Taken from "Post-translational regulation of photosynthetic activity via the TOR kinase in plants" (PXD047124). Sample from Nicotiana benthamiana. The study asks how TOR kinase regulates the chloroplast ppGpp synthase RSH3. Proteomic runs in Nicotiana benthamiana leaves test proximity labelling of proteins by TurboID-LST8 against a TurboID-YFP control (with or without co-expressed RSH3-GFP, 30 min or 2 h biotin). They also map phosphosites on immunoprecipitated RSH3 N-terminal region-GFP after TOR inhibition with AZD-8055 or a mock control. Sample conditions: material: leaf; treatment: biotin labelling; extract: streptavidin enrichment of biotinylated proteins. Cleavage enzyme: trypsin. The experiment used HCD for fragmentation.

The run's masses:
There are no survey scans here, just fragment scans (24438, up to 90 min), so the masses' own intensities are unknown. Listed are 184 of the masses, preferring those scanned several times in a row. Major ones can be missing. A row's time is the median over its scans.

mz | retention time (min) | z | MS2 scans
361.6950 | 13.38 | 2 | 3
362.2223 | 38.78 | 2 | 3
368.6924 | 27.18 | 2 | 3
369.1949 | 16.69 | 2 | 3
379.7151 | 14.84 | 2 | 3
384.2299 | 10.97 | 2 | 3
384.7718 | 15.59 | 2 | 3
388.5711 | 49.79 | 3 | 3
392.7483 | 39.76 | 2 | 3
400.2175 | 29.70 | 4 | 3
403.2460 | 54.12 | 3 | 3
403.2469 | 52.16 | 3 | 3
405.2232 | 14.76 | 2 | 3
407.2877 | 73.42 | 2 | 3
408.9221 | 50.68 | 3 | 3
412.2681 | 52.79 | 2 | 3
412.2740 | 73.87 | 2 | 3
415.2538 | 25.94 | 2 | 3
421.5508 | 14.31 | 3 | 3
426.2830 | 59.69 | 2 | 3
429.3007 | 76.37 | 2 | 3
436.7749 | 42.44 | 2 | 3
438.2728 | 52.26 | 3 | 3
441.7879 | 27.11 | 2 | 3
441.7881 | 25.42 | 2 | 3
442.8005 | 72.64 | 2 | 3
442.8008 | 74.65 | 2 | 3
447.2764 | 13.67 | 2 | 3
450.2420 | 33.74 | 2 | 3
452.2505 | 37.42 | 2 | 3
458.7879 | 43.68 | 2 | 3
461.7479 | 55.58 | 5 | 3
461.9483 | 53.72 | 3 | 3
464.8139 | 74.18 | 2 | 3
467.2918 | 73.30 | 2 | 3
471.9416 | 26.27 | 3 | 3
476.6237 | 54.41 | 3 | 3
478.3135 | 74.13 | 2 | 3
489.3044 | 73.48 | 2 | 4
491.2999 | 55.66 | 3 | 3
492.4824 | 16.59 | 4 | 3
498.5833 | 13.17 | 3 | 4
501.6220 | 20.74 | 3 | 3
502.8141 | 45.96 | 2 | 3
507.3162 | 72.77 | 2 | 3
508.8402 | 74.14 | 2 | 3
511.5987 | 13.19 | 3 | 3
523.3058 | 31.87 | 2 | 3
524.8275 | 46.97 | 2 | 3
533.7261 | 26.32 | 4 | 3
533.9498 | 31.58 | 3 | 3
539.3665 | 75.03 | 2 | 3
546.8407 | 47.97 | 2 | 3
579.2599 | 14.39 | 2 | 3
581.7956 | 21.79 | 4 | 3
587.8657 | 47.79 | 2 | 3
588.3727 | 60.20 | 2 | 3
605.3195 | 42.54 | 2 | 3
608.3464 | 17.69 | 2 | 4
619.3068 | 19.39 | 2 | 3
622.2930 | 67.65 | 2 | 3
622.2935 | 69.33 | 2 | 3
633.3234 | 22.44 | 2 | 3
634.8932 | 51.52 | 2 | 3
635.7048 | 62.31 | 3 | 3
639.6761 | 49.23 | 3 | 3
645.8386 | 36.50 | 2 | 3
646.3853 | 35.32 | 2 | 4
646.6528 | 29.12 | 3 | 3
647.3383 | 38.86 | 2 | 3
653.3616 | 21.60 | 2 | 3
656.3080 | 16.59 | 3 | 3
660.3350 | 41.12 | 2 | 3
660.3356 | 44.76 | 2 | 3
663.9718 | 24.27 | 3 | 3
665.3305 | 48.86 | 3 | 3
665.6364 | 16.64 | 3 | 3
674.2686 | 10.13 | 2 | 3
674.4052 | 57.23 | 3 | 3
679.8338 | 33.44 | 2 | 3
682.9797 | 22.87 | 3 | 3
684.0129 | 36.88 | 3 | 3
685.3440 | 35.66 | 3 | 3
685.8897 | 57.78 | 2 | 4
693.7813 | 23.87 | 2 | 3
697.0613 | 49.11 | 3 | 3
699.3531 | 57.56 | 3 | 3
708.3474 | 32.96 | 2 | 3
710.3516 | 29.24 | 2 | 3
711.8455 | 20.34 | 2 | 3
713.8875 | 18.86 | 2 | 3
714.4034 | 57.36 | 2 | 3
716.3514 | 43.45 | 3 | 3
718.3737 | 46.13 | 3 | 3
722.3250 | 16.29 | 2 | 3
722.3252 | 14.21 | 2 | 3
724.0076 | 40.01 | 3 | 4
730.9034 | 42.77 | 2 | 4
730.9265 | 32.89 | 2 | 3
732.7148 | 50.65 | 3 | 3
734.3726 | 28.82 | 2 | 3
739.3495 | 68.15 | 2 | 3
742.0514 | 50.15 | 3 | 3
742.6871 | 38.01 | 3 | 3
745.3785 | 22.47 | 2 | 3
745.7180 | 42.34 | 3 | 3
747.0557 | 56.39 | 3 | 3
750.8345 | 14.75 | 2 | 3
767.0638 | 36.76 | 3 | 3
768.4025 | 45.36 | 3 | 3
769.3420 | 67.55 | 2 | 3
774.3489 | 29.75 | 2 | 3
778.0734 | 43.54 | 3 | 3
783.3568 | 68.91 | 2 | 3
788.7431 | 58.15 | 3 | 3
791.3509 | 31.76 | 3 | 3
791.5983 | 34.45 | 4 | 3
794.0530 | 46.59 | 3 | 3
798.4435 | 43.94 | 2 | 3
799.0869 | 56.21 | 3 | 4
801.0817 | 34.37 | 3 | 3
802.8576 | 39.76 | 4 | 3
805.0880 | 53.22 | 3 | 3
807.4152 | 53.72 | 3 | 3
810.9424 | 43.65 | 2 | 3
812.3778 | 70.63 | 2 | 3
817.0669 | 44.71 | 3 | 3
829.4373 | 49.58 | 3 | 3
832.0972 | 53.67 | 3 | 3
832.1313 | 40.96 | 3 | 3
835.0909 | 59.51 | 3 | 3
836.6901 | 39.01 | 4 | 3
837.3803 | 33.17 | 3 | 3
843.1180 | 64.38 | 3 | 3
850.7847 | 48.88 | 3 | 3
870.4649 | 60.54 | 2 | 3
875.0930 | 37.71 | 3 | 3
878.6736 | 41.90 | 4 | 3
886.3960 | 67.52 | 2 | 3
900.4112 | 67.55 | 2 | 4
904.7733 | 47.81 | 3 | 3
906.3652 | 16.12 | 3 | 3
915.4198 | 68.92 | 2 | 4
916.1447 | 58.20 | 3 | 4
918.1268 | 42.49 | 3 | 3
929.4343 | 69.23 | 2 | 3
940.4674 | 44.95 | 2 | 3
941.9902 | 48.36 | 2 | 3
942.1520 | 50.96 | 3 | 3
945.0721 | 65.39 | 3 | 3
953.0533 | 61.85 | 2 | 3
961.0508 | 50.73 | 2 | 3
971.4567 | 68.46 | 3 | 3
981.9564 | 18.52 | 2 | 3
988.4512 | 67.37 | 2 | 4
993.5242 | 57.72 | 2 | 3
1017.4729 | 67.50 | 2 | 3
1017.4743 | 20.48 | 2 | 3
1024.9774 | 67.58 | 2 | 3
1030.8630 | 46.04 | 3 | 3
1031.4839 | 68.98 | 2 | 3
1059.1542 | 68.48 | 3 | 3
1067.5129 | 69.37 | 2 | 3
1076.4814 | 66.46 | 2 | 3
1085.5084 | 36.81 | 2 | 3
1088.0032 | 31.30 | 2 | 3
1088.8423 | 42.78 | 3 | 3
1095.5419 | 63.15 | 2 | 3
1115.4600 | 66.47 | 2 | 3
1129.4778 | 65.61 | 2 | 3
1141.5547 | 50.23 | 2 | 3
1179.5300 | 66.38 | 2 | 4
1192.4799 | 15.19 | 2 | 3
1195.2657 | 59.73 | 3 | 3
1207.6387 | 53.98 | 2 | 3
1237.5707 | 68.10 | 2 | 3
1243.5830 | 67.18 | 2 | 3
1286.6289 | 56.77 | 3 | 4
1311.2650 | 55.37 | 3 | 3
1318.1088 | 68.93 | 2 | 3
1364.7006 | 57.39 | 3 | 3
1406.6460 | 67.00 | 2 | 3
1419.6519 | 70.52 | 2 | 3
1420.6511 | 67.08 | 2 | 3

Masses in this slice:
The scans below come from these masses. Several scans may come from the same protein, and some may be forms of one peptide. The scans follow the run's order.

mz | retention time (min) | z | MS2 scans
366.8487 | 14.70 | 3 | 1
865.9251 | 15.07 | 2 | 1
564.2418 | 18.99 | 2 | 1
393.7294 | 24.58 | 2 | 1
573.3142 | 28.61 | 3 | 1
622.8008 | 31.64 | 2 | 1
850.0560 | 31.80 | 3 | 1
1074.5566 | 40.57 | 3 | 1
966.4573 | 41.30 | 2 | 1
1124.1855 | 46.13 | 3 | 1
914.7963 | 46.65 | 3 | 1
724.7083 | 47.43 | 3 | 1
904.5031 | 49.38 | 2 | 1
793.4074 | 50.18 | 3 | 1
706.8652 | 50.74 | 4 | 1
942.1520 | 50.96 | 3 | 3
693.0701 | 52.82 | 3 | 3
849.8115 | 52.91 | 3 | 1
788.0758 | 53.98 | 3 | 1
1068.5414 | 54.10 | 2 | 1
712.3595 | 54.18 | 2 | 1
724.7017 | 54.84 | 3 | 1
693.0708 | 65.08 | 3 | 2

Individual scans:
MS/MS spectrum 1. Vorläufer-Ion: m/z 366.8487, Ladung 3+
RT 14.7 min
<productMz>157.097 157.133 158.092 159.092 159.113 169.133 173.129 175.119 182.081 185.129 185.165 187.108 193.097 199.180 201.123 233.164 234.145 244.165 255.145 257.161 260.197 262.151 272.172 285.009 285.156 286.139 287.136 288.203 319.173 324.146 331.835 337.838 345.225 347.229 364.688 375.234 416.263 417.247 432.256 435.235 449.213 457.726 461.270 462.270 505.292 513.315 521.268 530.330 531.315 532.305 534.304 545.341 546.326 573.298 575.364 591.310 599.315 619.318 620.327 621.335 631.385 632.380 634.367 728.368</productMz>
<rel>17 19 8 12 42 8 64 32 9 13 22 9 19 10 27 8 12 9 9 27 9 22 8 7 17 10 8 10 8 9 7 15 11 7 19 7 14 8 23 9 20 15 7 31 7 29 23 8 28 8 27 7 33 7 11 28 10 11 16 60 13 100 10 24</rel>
Plausible peptides:
- SPWHESISR: 99%
Peak annotations: 157.097 [a2], 158.092 [y1-NH3], 159.092 [Imm-W], 175.119 [y1], 262.151 [y2], 337.838 [y8 3+], 364.688 [y6 2+], 375.234 [y3], 449.213 [y7-NH3 2+], 457.726 [y7 2+], 462.270 [y4], 573.298 [y5-H2O], 591.310 [y5], 728.368 [y6]

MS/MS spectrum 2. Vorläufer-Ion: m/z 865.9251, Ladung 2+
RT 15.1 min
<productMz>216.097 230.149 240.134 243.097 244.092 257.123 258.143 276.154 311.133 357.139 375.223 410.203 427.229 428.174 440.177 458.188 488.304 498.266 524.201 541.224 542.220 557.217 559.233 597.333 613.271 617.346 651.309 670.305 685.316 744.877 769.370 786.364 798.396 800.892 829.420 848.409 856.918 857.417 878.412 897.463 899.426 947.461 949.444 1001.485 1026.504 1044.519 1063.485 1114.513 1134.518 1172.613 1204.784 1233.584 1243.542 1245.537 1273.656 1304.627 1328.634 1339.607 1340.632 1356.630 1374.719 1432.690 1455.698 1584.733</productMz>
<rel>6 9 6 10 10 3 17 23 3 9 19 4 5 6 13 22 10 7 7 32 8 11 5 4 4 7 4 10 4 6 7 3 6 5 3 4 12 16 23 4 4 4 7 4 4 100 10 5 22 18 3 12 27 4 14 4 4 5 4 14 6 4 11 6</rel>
Plausible peptides:
- [Acetyl]-AENTTKPSNEEIVEK: 99%
Peak annotations: 216.097 [NT internal], 230.149 [TK internal], 243.097 [b2], 244.092 [EN internal], 258.143 [y2-H2O], 276.154 [y2], 357.139 [b3], 375.223 [y3], 427.229 [KPSN internal], 428.174 [PSNE internal], 440.177 [b4-H2O], 458.188 [b4], 488.304 [y4], 541.224 [b5-H2O], 557.217 [PSNEE internal], 559.233 [b5], 613.271 [b11-H2O 2+], 617.346 [y5], 670.305 [b6-NH3], 744.877 [y13 2+], 800.892 [y14-NH3 2+], 856.918 [p-H2O 2+], 857.417 [p-NH3 2+], 947.461 [y8], 1026.504 [y9-H2O], 1044.519 [y9], 1172.613 [y10], 1243.542 [b11], 1273.656 [y11], 1328.634 [a12], 1339.607 [b12-NH3], 1356.630 [b12], 1374.719 [y12], 1455.698 [b13], 1584.733 [b14]

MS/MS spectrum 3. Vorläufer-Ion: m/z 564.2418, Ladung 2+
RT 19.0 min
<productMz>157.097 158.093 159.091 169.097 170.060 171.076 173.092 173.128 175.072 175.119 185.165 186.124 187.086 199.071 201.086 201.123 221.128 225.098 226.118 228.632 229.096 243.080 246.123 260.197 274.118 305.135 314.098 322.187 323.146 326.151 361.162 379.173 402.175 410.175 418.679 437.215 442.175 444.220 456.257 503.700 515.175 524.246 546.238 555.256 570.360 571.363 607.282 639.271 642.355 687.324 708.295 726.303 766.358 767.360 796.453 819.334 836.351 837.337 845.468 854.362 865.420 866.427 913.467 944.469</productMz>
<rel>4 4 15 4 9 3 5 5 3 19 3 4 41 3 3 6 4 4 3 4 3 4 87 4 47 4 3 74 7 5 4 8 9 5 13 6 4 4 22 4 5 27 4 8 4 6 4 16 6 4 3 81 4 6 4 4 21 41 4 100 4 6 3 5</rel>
Plausible peptides:
- SWQSDSDFR: 99%
Peak annotations: 158.093 [y1-NH3], 159.091 [Imm-W], 175.119 [y1], 246.123 [a2], 274.118 [b2], 322.187 [y2], 402.175 [b3], 418.679 [y7-H2O 2+], 437.215 [y3], 524.246 [y4], 639.271 [y5], 708.295 [y6-H2O], 726.303 [y6], 836.351 [y7-H2O], 837.337 [y7-NH3], 854.362 [y7]

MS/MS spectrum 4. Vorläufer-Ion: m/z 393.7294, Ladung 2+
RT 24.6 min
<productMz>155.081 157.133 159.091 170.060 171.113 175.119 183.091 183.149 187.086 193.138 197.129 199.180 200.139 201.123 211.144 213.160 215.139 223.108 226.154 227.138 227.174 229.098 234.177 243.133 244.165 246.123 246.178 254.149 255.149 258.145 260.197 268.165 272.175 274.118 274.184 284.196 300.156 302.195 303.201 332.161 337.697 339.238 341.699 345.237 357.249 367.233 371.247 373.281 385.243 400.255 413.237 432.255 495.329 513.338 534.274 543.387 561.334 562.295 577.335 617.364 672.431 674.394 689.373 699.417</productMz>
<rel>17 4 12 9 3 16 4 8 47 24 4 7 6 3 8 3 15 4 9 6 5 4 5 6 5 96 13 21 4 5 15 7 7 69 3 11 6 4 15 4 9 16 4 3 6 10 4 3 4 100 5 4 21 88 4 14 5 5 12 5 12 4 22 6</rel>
Plausible peptides:
- SWLPGVK: 50%
- SWIPGVK: 50%
Mass alone cannot separate the I and L versions.
Peak annotations for the first candidate: 155.081 [PG internal], 159.091 [Imm-W], 183.149 [LP-CO internal], 211.144 [LP internal], 246.123 [a2], 246.178 [y2], 254.149 [PGV internal], 268.165 [LPG internal], 274.118 [b2], 303.201 [y3], 341.699 [y6-NH3 2+], 367.233 [LPGV internal], 400.255 [y4], 513.338 [y5], 699.417 [y6]

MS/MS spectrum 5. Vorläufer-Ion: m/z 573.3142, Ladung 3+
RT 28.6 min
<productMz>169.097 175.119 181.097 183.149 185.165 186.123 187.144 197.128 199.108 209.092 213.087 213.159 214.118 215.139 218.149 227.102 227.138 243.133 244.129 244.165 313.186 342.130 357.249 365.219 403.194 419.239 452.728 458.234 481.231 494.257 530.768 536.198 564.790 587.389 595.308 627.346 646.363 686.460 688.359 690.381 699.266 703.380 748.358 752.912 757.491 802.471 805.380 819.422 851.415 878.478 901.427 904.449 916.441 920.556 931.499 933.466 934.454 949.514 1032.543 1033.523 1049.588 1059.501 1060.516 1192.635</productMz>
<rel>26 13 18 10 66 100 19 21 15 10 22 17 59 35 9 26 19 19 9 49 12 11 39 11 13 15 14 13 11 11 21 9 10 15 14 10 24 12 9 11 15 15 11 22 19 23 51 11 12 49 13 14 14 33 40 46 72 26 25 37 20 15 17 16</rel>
Plausible peptides:
- NVVNVDKAPNYFPLK: 98%
Peak annotations: 186.123 [a2], 214.118 [b2], 313.186 [b3], 357.249 [y3], 703.380 [y12 2+], 752.912 [y13 2+], 878.478 [y7], 949.514 [y8], 1192.635 [y10]

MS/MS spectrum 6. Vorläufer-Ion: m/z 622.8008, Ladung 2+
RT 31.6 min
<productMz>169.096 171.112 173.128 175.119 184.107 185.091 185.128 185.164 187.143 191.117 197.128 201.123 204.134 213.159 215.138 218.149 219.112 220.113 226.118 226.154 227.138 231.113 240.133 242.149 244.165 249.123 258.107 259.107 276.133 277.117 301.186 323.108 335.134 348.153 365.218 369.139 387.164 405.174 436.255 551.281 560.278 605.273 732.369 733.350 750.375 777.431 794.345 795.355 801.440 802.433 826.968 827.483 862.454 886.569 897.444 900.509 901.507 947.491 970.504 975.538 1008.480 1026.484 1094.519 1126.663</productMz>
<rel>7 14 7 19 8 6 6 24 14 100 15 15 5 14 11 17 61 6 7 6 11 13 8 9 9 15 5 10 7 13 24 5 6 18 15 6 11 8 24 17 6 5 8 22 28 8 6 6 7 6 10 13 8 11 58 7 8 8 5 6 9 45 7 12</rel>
Plausible peptides:
- AFEFQADAFAK: 99%
Peak annotations: 191.117 [a2], 201.123 [y2-NH3], 218.149 [y2], 219.112 [b2], 249.123 [FE-CO internal], 258.107 [ADA internal], 259.107 [FE-H2O internal], 276.133 [FQ internal], 277.117 [FE internal], 348.153 [b3], 365.218 [y3], 387.164 [EFQ-H2O internal], 405.174 [EFQ internal], 436.255 [y4], 551.281 [y5], 605.273 [b5-H2O], 732.369 [y7-H2O], 733.350 [y7-NH3], 750.375 [y7], 897.444 [y8], 1008.480 [y9-H2O], 1026.484 [y9]

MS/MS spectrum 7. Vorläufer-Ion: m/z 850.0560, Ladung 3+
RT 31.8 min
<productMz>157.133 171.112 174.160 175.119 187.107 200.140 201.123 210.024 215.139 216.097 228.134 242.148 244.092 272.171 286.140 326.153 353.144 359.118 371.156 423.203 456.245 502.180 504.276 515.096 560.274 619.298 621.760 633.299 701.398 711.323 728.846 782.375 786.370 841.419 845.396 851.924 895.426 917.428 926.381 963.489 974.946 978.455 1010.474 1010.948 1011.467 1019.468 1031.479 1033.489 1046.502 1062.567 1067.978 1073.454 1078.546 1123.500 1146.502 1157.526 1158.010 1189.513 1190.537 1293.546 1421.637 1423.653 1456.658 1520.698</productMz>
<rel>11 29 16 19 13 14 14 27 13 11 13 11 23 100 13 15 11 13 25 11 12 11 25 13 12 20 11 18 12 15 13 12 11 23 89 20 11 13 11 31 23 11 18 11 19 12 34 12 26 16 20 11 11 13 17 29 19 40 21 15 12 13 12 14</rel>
Plausible peptides:
- AVDQDADAEIVKM[Oxidation]DWPEDSIER: 99%
Peak annotations: 171.112 [b2], 175.119 [y1], 286.140 [b3], 359.118 [DQD internal], 423.203 [y7 2+], 504.276 [y4], 619.298 [y5], 711.323 [y11 2+], 845.396 [y7], 917.428 [y15 2+], 974.946 [y16 2+], 1010.474 [y17 2+], 1031.479 [y8], 1067.978 [y18 2+], 1123.500 [y19-NH3 2+], 1146.502 [y9], 1157.526 [y20-CH4SO 2+], 1189.513 [y20 2+], 1293.546 [y10], 1421.637 [y11], 1520.698 [y12]

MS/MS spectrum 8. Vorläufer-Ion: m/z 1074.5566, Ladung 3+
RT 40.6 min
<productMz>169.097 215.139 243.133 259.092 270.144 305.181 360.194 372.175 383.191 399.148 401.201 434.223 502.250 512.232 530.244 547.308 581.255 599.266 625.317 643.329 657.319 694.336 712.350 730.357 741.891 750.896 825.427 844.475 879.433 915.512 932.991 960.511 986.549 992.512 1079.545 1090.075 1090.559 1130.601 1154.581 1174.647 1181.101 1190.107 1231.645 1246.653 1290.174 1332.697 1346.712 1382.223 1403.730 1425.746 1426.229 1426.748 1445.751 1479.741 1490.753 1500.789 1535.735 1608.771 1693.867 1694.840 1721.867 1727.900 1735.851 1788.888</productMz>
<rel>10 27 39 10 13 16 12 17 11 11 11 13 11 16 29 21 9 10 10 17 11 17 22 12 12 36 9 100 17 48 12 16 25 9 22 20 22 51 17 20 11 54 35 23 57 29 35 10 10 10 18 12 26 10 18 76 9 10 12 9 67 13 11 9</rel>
Plausible peptides:
- LEESALSIAESVQHGGLPATTGSAAPSILETGK: 99%
Peak annotations: 169.097 [PA internal], 215.139 [a2], 243.133 [b2], 259.092 [EE internal], 270.144 [PAT internal], 305.181 [y3], 372.175 [b3], 401.201 [ESAL internal], 434.223 [y4], 502.250 [a5], 512.232 [b5-H2O], 530.244 [b5], 547.308 [y5], 625.317 [b6-H2O], 643.329 [b6], 712.350 [b7-H2O], 730.357 [b7], 741.891 [y16-H2O 2+], 750.896 [y16 2+], 825.427 [b8-H2O], 844.475 [y8], 915.512 [y9], 932.991 [y20 2+], 986.549 [y10], 1090.075 [y23 2+], 1130.601 [y12], 1154.581 [y24 2+], 1190.107 [y25 2+], 1231.645 [y13], 1246.653 [y26 2+], 1290.174 [y27 2+], 1332.697 [y14], 1346.712 [y28 2+], 1382.223 [y29 2+], 1403.730 [y15], 1425.746 [y30 2+], 1500.789 [y16], 1608.771 [b16], 1693.867 [a17], 1721.867 [b17], 1727.900 [y19]

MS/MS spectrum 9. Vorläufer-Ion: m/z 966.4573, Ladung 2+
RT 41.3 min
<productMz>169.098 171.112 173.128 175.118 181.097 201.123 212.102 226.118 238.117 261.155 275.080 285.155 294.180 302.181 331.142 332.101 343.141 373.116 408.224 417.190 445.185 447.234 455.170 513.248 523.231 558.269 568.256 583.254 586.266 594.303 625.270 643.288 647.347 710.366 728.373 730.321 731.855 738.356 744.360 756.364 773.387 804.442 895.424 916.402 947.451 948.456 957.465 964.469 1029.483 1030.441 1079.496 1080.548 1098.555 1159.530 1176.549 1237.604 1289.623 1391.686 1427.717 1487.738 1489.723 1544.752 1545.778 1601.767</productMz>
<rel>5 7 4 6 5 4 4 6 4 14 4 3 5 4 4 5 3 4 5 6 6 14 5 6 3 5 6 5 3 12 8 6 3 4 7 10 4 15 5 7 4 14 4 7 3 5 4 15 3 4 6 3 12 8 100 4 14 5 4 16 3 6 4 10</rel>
Plausible peptides:
- GLC[Carbamidomethyl]GGPTLPDC[Carbamidomethyl]PLFWNK: 99%
Peak annotations: 171.112 [b2], 212.102 [GGP internal], 261.155 [y2], 275.080 [C[Carbamidomethyl]GG internal], 331.142 [b3], 373.116 [PDC[Carbamidomethyl] internal], 417.190 [a5], 445.185 [b5], 447.234 [y3], 583.254 [PDC[Carbamidomethyl]PL internal], 594.303 [y4], 625.270 [b7-H2O], 643.288 [b7], 728.373 [a8], 730.321 [PDC[Carbamidomethyl]PLF internal], 738.356 [b8-H2O], 756.364 [b8], 804.442 [y6], 947.451 [y7-NH3], 964.469 [y7], 1079.496 [y8], 1159.530 [y9-NH3], 1176.549 [y9], 1289.623 [y10], 1487.738 [y12], 1544.752 [y13], 1601.767 [y14]

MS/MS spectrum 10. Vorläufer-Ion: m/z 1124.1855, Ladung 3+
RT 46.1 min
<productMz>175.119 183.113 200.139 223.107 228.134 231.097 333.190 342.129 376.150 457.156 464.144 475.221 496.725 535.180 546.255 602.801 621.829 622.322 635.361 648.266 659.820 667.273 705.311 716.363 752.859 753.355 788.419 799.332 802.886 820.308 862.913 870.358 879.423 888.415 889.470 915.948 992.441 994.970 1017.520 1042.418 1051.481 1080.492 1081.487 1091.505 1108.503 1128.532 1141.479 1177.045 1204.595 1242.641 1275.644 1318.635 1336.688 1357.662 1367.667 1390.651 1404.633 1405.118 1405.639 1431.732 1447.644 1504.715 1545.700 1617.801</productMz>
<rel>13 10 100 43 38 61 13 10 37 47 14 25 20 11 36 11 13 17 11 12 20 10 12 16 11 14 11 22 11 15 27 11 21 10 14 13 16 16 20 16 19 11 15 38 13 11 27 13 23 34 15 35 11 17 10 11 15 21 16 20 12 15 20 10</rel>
Plausible peptides: unidentified

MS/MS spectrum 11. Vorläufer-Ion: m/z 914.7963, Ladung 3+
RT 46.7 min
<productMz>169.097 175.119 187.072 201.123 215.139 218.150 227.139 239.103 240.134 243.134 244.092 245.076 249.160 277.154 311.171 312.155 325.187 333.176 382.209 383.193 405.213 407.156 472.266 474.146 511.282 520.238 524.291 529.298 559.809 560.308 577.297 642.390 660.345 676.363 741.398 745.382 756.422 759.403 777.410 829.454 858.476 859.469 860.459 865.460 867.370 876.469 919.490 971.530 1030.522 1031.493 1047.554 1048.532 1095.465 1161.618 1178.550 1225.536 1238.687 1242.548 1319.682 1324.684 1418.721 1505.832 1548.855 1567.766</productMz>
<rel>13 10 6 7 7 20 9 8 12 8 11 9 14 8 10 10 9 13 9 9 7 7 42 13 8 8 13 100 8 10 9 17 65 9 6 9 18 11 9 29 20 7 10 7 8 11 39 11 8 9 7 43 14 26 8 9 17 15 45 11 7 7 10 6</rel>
Plausible peptides:
- LYQTAVTVIGEGGEYLEYNLPVDAK: 99%
Peak annotations: 187.072 [GE internal], 201.123 [y2-NH3], 215.139 [LE-CO internal], 218.150 [y2], 243.134 [LE internal], 244.092 [GEG internal], 249.160 [a2], 277.154 [b2], 312.155 [PVD internal], 325.187 [NLP internal], 333.176 [y3], 383.193 [PVDA internal], 405.213 [b3], 407.156 [EYN internal], 511.282 [y5-H2O], 520.238 [LEYN internal], 529.298 [y5], 577.297 [b5], 642.390 [y6], 676.363 [b6], 756.422 [y7], 759.403 [b7-H2O], 777.410 [b7], 858.476 [b8-H2O], 919.490 [y8], 1030.522 [y9-H2O], 1031.493 [y9-NH3], 1048.532 [y9], 1161.618 [y10], 1324.684 [y11], 1418.721 [b14], 1567.766 [y14]

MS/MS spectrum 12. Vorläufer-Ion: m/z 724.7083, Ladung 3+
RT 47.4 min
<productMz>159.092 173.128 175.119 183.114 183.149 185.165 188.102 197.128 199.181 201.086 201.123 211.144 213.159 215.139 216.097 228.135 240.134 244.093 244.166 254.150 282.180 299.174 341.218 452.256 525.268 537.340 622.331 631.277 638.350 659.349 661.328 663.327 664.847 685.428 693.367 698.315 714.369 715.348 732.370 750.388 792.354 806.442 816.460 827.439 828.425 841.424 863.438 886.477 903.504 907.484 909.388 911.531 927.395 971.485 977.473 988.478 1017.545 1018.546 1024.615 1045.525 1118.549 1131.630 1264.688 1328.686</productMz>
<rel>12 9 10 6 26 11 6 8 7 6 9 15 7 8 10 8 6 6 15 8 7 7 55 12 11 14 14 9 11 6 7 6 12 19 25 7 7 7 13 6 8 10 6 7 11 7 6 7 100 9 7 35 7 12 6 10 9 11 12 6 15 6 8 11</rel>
Plausible peptides:
- ELC[Carbamidomethyl]DLPLAEN[Deamidated]IPIAFNSVR: 45%
- ELC[Carbamidomethyl]DLPLAENIPIAFNSVR via the M+1 peak: 45%
The extra dalton could be deamidation or an isotope peak.
Peak annotations for the first candidate: 175.119 [y1], 215.139 [a2], 282.180 [PLA internal], 452.256 [y8 2+], 622.331 [y5], 631.277 [b5], 693.367 [y6], 886.477 [y8-NH3], 903.504 [y8]

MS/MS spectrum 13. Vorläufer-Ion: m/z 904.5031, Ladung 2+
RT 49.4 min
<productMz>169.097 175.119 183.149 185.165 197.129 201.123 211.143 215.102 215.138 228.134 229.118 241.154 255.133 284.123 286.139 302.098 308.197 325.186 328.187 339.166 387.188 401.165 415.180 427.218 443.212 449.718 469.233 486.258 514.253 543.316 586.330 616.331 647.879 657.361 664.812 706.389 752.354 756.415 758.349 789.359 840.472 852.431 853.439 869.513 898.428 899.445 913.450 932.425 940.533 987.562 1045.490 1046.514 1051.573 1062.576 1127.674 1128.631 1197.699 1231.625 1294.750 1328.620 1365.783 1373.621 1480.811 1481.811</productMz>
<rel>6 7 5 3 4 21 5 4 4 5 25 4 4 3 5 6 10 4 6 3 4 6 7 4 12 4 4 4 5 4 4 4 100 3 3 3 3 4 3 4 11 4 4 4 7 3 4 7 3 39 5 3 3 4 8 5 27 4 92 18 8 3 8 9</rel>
Plausible peptides:
- DIVDAPPLPALSFSPLR: 99%
Peak annotations: 169.097 [AP internal], 175.119 [y1], 183.149 [PL-CO internal], 201.123 [a2], 211.143 [PL internal], 215.102 [VD internal], 229.118 [b2], 284.123 [DAP internal], 286.139 [VDA internal], 308.197 [PPL internal], 328.187 [b3], 443.212 [b4], 486.258 [a5], 514.253 [b5], 647.879 [y12 2+], 706.389 [y6], 987.562 [y9], 1197.699 [y11], 1294.750 [y12], 1365.783 [y13], 1480.811 [y14], 1481.811 [y14 M+1]

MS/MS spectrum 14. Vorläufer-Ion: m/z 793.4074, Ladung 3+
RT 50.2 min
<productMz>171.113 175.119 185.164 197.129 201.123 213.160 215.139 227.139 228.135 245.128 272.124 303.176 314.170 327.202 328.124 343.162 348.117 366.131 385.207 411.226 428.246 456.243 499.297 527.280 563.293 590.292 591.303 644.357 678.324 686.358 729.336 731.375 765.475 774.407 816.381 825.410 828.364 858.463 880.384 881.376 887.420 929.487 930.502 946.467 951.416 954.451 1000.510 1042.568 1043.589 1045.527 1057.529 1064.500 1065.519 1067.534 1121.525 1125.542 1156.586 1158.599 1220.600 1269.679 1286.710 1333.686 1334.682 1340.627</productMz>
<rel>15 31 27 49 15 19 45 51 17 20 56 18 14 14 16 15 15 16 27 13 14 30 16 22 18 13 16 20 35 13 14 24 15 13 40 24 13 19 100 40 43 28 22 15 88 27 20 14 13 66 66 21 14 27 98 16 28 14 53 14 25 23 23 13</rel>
Plausible peptides:
- AAELAAGFTNVLVGLASDDM[Oxidation]IQR: 99%
Peak annotations: 171.113 [GL internal], 175.119 [y1], 185.164 [VL-CO internal], 213.160 [VL internal], 272.124 [b3], 303.176 [y2], 314.170 [AEL internal], 327.202 [NVL internal], 385.207 [b4], 456.243 [b5], 499.297 [y4-CH4SO], 527.280 [b6], 563.293 [y4], 678.324 [y5], 731.375 [b8], 816.381 [y7-CH4SO], 880.384 [y7], 887.420 [y8-CH4SO], 946.467 [b10], 951.416 [y8], 1000.510 [y9-CH4SO], 1045.527 [b11], 1057.529 [y10-CH4SO], 1064.500 [y9], 1121.525 [y10], 1156.586 [y11-CH4SO], 1158.599 [b12], 1220.600 [y11], 1269.679 [y12-CH4SO], 1333.686 [y12], 1334.682 [y12 M+1]

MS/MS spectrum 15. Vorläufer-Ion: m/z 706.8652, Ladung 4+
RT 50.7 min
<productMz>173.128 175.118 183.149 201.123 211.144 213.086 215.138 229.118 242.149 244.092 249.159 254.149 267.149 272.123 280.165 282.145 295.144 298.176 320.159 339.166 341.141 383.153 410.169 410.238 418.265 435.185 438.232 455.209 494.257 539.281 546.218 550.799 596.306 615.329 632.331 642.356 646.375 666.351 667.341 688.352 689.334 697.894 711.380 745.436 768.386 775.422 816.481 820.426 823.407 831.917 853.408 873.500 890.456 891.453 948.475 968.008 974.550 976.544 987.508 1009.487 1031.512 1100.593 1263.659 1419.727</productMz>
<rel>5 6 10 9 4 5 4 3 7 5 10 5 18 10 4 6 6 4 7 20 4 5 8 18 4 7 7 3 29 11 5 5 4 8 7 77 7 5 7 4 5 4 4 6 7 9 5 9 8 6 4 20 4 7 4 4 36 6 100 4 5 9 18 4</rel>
Plausible peptides:
- FFDPLSLAGTLQDGVYIPDTEKLER: 99%
Peak annotations: 173.128 [LS-CO internal], 175.118 [y1], 183.149 [PL-CO internal], 201.123 [LS internal], 211.144 [PL internal], 213.086 [DP internal], 215.138 [TL internal], 242.149 [LQ internal], 244.092 [QD internal], 267.149 [a2], 272.123 [DGV internal], 280.165 [PLS-H2O internal], 295.144 [b2], 298.176 [PLS internal], 320.159 [GVY internal], 410.169 [b3], 435.185 [DGVY internal], 494.257 [y8 2+], 550.799 [y9 2+], 632.331 [y10 2+], 689.334 [b6-H2O], 775.422 [y6], 820.426 [b7], 823.407 [y14-NH3 2+], 831.917 [y14 2+], 890.456 [y7], 891.453 [b8], 948.475 [b9], 987.508 [y8], 1031.512 [b10-H2O], 1100.593 [y9], 1263.659 [y10], 1419.727 [y12]

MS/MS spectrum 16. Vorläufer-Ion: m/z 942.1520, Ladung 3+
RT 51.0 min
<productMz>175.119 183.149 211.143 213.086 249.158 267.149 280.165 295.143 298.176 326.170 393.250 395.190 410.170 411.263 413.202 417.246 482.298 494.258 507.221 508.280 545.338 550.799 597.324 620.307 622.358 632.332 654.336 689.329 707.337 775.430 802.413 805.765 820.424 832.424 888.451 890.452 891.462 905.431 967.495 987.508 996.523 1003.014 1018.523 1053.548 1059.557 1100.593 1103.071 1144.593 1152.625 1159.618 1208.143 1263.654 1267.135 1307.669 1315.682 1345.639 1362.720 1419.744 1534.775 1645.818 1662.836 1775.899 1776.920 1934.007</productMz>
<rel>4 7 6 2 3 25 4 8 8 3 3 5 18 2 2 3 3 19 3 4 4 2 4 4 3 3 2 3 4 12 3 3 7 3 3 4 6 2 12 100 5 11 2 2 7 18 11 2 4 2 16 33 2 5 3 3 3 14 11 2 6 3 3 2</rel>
The same neutral mass as scan 15, at another charge and at about the same time. The peaks in common include that scan's y7, y8, y8 2+, y9, y9 2+, y10, y10 2+ and y12.
Plausible peptides:
- FFDPLSLAGTLQDGVYIPDTEKLER: 99%
Peak annotations: 175.119 [y1], 183.149 [PL-CO internal], 211.143 [PL internal], 213.086 [DP internal], 267.149 [a2], 280.165 [PLS-H2O internal], 295.143 [b2], 298.176 [PLS internal], 326.170 [DPL internal], 410.170 [b3], 411.263 [PLSL internal], 413.202 [DPLS internal], 417.246 [y3], 482.298 [PLSLA internal], 494.258 [y8 2+], 507.221 [b4], 545.338 [y4], 550.799 [y9 2+], 620.307 [b5], 632.332 [y10 2+], 689.329 [b6-H2O], 707.337 [b6], 775.430 [y6], 802.413 [b7-H2O], 805.765 [y22 3+], 820.424 [b7], 888.451 [y15 2+], 890.452 [y7], 891.462 [b8], 967.495 [y17 2+], 987.508 [y8], 1003.014 [y18 2+], 1059.557 [y19 2+], 1100.593 [y9], 1103.071 [y20 2+], 1144.593 [b11-H2O], 1159.618 [y21 2+], 1208.143 [y22 2+], 1263.654 [y10], 1362.720 [y11], 1419.744 [y12], 1534.775 [y13], 1645.818 [y14-NH3], 1662.836 [y14], 1775.899 [y15], 1934.007 [y17]

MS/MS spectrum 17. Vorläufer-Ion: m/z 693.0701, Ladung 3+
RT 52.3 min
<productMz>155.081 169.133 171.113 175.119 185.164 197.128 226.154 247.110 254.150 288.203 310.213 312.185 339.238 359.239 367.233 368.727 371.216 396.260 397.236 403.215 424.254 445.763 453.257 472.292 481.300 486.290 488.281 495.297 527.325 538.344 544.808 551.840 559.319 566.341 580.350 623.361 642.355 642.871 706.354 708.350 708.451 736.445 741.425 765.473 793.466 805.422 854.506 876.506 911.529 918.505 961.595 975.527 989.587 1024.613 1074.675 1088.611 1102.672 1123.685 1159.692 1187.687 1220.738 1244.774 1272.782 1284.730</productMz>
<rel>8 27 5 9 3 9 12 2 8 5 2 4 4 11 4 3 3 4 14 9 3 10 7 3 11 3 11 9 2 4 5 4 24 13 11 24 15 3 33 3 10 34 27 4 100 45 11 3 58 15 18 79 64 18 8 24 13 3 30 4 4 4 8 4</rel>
Plausible peptides:
- VKLNLHQGVLFIAQNQVR: 25%
Peak annotations: 175.119 [y1], 445.763 [b8 2+], 486.290 [b9-H2O 2+], 495.297 [b9 2+], 544.808 [y9 2+], 551.840 [b10 2+], 961.595 [a9], 975.527 [y8], 989.587 [b9], 1074.675 [a10], 1088.611 [y9], 1102.672 [b10], 1187.687 [y10]

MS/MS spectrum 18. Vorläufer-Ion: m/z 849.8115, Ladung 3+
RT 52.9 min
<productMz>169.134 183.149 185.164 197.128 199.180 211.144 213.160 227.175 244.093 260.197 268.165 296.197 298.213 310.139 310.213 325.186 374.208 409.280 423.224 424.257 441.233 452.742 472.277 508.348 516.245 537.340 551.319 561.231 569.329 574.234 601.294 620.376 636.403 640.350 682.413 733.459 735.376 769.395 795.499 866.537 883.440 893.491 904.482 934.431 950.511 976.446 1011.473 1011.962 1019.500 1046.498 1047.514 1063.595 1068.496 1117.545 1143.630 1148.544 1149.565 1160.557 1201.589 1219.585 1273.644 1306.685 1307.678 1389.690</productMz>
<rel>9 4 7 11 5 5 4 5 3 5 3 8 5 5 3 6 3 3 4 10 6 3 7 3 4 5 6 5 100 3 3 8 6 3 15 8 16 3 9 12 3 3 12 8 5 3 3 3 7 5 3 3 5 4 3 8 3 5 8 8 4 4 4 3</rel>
Plausible peptides:
- LVPVVGAPVIC[Carbamidomethyl]GLENYAIIPPDLK: 99%
Peak annotations: 169.134 [VP-CO internal], 183.149 [IP-CO internal], 185.164 [a2], 197.128 [VP internal], 199.180 [II-CO internal], 211.144 [IP internal], 213.160 [b2], 227.175 [II internal], 244.093 [EN internal], 260.197 [y2], 268.165 [APV internal], 296.197 [VPV internal], 298.213 [AII internal], 310.139 [PPD internal], 310.213 [b3], 325.186 [VGAP internal], 409.280 [b4], 423.224 [IPPD internal], 424.257 [PVVGA internal], 472.277 [y4], 508.348 [b5], 551.319 [y5-H2O], 569.329 [y5], 636.403 [b7], 640.350 [PVIC[Carbamidomethyl]GL internal], 682.413 [y6], 733.459 [b8], 795.499 [y7], 866.537 [y8], 1143.630 [y10]

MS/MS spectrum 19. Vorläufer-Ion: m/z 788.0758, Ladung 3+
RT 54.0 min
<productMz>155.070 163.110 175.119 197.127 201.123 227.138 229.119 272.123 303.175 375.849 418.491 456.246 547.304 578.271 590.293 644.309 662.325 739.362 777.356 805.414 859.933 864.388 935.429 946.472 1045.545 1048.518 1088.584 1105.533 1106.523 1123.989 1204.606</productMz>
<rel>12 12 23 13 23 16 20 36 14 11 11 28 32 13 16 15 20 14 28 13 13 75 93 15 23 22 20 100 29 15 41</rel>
Compared with scan 14, the neutral mass is about 15.99 Da lighter. Recurring here: that scan's b3, b5, b10, b11, y1 and y2. Shifted by that mass: that scan's y4 to 547.304, y5 to 662.325, y7 to 864.388, y8 to 935.429, y9 to 1048.518.
Plausible peptides:
- AAELAAGFTNVLVGLASDDMIQR: 99%
Peak annotations: 175.119 [y1], 272.123 [b3], 303.175 [y2], 456.246 [b5], 547.304 [y4], 644.309 [y5-H2O], 662.325 [y5], 777.356 [y6], 864.388 [y7], 935.429 [y8], 946.472 [b10], 1045.545 [b11], 1048.518 [y9], 1105.533 [y10], 1204.606 [y11]

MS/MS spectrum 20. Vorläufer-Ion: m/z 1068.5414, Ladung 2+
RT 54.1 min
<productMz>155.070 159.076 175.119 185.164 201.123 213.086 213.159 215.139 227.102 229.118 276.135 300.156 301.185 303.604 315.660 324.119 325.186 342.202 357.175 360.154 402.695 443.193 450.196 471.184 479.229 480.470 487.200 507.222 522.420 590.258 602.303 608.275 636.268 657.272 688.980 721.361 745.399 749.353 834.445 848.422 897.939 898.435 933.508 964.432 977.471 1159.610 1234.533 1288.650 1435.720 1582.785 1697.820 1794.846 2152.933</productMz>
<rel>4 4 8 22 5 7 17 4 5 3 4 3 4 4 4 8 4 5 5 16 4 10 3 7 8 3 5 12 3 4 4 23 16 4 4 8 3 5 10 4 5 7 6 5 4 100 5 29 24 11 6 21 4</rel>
Plausible peptides:
- LVEPDFFEPEVLLGNFDR: 99%
Peak annotations: 175.119 [y1], 185.164 [a2], 201.123 [VE-CO internal], 213.086 [PD internal], 213.159 [b2], 227.102 [EP internal], 229.118 [VE internal], 342.202 [b3], 360.154 [PDF internal], 507.222 [PDFF internal], 608.275 [y5], 636.268 [PDFFE internal], 721.361 [y6], 834.445 [y7], 848.422 [b7], 897.939 [y15 2+], 898.435 [y15 2+ M+1], 933.508 [y8], 977.471 [b8], 1159.610 [y10], 1288.650 [y11], 1435.720 [y12], 1582.785 [y13], 1697.820 [y14], 1794.846 [y15]

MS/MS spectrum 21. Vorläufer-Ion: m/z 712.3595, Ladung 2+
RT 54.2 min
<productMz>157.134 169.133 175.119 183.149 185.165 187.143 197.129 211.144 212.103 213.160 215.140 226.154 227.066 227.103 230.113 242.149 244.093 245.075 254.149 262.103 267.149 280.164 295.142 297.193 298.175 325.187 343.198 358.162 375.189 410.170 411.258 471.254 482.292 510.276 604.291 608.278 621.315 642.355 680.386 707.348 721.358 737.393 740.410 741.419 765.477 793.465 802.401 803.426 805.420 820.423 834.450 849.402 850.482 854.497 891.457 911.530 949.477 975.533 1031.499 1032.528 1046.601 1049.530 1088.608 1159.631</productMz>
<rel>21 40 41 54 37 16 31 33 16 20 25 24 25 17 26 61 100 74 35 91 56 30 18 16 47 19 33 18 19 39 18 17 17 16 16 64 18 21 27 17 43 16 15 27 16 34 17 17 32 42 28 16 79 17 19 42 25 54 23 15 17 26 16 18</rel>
Compared with scan 15, the neutral mass is about 1400.73 Da lighter. The peaks in common include scan 15's b2, b3, b7 and b8.
Plausible peptides:
- FFDPLSLAGTLQD: 99%
Peak annotations: 212.103 [AGT-H2O internal], 230.113 [AGT internal], 242.149 [LAG internal], 244.093 [y2-H2O], 245.075 [y2-NH3], 262.103 [y2], 267.149 [a2], 280.164 [PLS-H2O internal], 295.142 [b2], 298.175 [PLS internal], 325.187 [TLQ-H2O internal], 343.198 [TLQ internal], 358.162 [y3-NH3], 375.189 [y3], 410.170 [b3], 411.258 [PLSL internal], 604.291 [y6], 707.348 [b6], 802.401 [b7-H2O], 820.423 [b7], 891.457 [b8], 1049.530 [b10]

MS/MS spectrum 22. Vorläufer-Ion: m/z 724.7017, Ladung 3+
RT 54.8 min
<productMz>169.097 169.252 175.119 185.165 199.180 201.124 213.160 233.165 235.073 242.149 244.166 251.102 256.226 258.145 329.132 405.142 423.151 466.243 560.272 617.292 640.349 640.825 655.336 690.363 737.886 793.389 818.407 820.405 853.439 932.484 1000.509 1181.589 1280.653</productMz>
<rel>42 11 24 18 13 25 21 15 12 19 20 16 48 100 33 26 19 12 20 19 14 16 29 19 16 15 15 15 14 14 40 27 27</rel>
Plausible peptides:
- IQDGLQYLSYVVISTSM[Oxidation]PAA: 90%
Peak annotations: 242.149 [b2], 258.145 [y3], 423.151 [STSM[Oxidation] internal], 655.336 [b6], 793.389 [y8], 818.407 [b7], 1000.509 [b9-H2O], 1181.589 [b10], 1280.653 [b11]

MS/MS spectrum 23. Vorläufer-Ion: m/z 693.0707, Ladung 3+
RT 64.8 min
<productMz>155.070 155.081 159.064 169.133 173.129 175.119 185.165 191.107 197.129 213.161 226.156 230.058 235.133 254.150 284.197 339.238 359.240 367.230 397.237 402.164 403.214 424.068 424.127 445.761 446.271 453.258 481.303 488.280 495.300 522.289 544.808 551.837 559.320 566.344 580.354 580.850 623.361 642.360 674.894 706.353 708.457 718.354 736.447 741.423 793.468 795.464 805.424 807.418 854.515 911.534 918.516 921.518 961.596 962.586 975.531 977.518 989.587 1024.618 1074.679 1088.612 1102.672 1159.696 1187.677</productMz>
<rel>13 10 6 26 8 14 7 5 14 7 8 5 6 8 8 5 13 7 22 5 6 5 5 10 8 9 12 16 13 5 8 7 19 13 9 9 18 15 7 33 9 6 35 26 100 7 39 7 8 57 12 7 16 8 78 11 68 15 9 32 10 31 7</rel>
Plausible peptides:
- VKLNLHQGVLFIAQNQVR: 40%
Peak annotations: 175.119 [y1], 445.761 [b8 2+], 488.280 [y8 2+], 495.300 [b9 2+], 544.808 [y9 2+], 551.837 [b10 2+], 975.531 [y8], 989.587 [b9], 1074.679 [a10], 1088.612 [y9], 1102.672 [b10], 1187.677 [y10]

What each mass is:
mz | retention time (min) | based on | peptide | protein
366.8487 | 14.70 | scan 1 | SPWHESISR | Receptor-like protein 4 (A0A1S4DNF7)
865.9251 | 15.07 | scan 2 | [Acetyl]-AENTTKPSNEEIVEK | Uncharacterized protein LOC104246216 (A0A1U7YAY6)
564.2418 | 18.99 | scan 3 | SWQSDSDFR | Receptor-like protein 4 (A0A1S4DNF7)
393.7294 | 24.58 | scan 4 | SWLPGVK (I or L uncertain) | a variant or close relative of Chlorophyll a-b binding protein, chloroplastic (A0A1U7W9G7)
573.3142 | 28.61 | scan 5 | NVVNVDKAPNYFPLK | Receptor-like protein 4 (A0A1S4DNF7)
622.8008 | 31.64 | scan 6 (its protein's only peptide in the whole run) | AFEFQADAFAK | CAAX prenyl protease (A0A1U7VK63) (rests on one peptide)
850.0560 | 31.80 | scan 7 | AVDQDADAEIVKM[Oxidation]DWPEDSIER | Uncharacterized protein LOC104246216 (A0A1U7YAY6)
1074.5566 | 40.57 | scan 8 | LEESALSIAESVQHGGLPATTGSAAPSILETGK | Uncharacterized protein LOC104246216 (A0A1U7YAY6)
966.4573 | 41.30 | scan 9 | GLC[Carbamidomethyl]GGPTLPDC[Carbamidomethyl]PLFWNK | Receptor-like protein 4 (A0A1S4DNF7)
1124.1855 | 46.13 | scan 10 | no label | -
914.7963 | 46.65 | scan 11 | LYQTAVTVIGEGGEYLEYNLPVDAK | Receptor-like protein 4 (A0A1S4DNF7)
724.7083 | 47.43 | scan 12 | ELC[Carbamidomethyl]DLPLAEN[Deamidated]IPIAFNSVR (uncertain) | Probable glutamyl endopeptidase, chloroplastic (A0A1U7W3Q2)
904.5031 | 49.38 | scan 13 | DIVDAPPLPALSFSPLR | Probable glutamyl endopeptidase, chloroplastic (A0A1U7W3Q2)
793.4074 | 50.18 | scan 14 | AAELAAGFTNVLVGLASDDM[Oxidation]IQR | Uncharacterized protein LOC104246216 (A0A1U7YAY6)
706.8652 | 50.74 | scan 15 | FFDPLSLAGTLQDGVYIPDTEKLER | Chlorophyll a-b binding protein, chloroplastic (A0A1U7W9G7)
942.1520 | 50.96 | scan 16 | FFDPLSLAGTLQDGVYIPDTEKLER | Chlorophyll a-b binding protein, chloroplastic (A0A1U7W9G7)
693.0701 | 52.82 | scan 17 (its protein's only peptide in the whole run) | VKLNLHQGVLFIAQNQVR (only a guess) | 2-C-methyl-D-erythritol 2,4-cyclodiphosphate synthase (S6A6C0), if the peptide is right (rests on one peptide)
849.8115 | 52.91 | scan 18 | LVPVVGAPVIC[Carbamidomethyl]GLENYAIIPPDLK | Receptor-like protein 4 (A0A1S4DNF7)
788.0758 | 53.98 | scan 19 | AAELAAGFTNVLVGLASDDMIQR | Uncharacterized protein LOC104246216 (A0A1U7YAY6)
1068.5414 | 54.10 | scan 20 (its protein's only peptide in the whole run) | LVEPDFFEPEVLLGNFDR | NAC domain-containing protein 62 (A0A1S3YQP7) (rests on one peptide)
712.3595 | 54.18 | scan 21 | FFDPLSLAGTLQD | Chlorophyll a-b binding protein, chloroplastic (A0A1U7W9G7)
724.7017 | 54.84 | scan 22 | IQDGLQYLSYVVISTSM[Oxidation]PAA | Uncharacterized protein LOC104246216 (A0A1U7YAY6)
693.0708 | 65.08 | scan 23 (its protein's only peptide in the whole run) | VKLNLHQGVLFIAQNQVR (only a guess) | 2-C-methyl-D-erythritol 2,4-cyclodiphosphate synthase (S6A6C0), if the peptide is right (rests on one peptide)

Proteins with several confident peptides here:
- Scans 1, 3, 5, 9, 11 and 18: 6 peptides of Receptor-like protein 4 (LOC107831680, A0A1S4DNF7, Nicotiana tabacum). These scans cover residues 131-139, 218-226, 246-285, 351-374 and 531-547 of its 628 residues.
- Scans 2, 7, 8, 14, 19 and 22: 5 peptides of Uncharacterized protein LOC104246216 (LOC104246216, A0A1U7YAY6, Nicotiana sylvestris). These scans cover residues 2-16, 159-191, 336-358, 399-420 and 494-513 of its 513 residues.
- Scans 4, 15, 16 and 21: 3 peptides of Chlorophyll a-b binding protein, chloroplastic (LOC104221518, A0A1U7W9G7, Nicotiana sylvestris) or of its close relatives.
- Scans 12 and 13: 2 peptides of Probable glutamyl endopeptidase, chloroplastic (LOC104224688, A0A1U7W3Q2, Nicotiana sylvestris). These scans cover residues 117-133 and 393-411 of its 975 residues.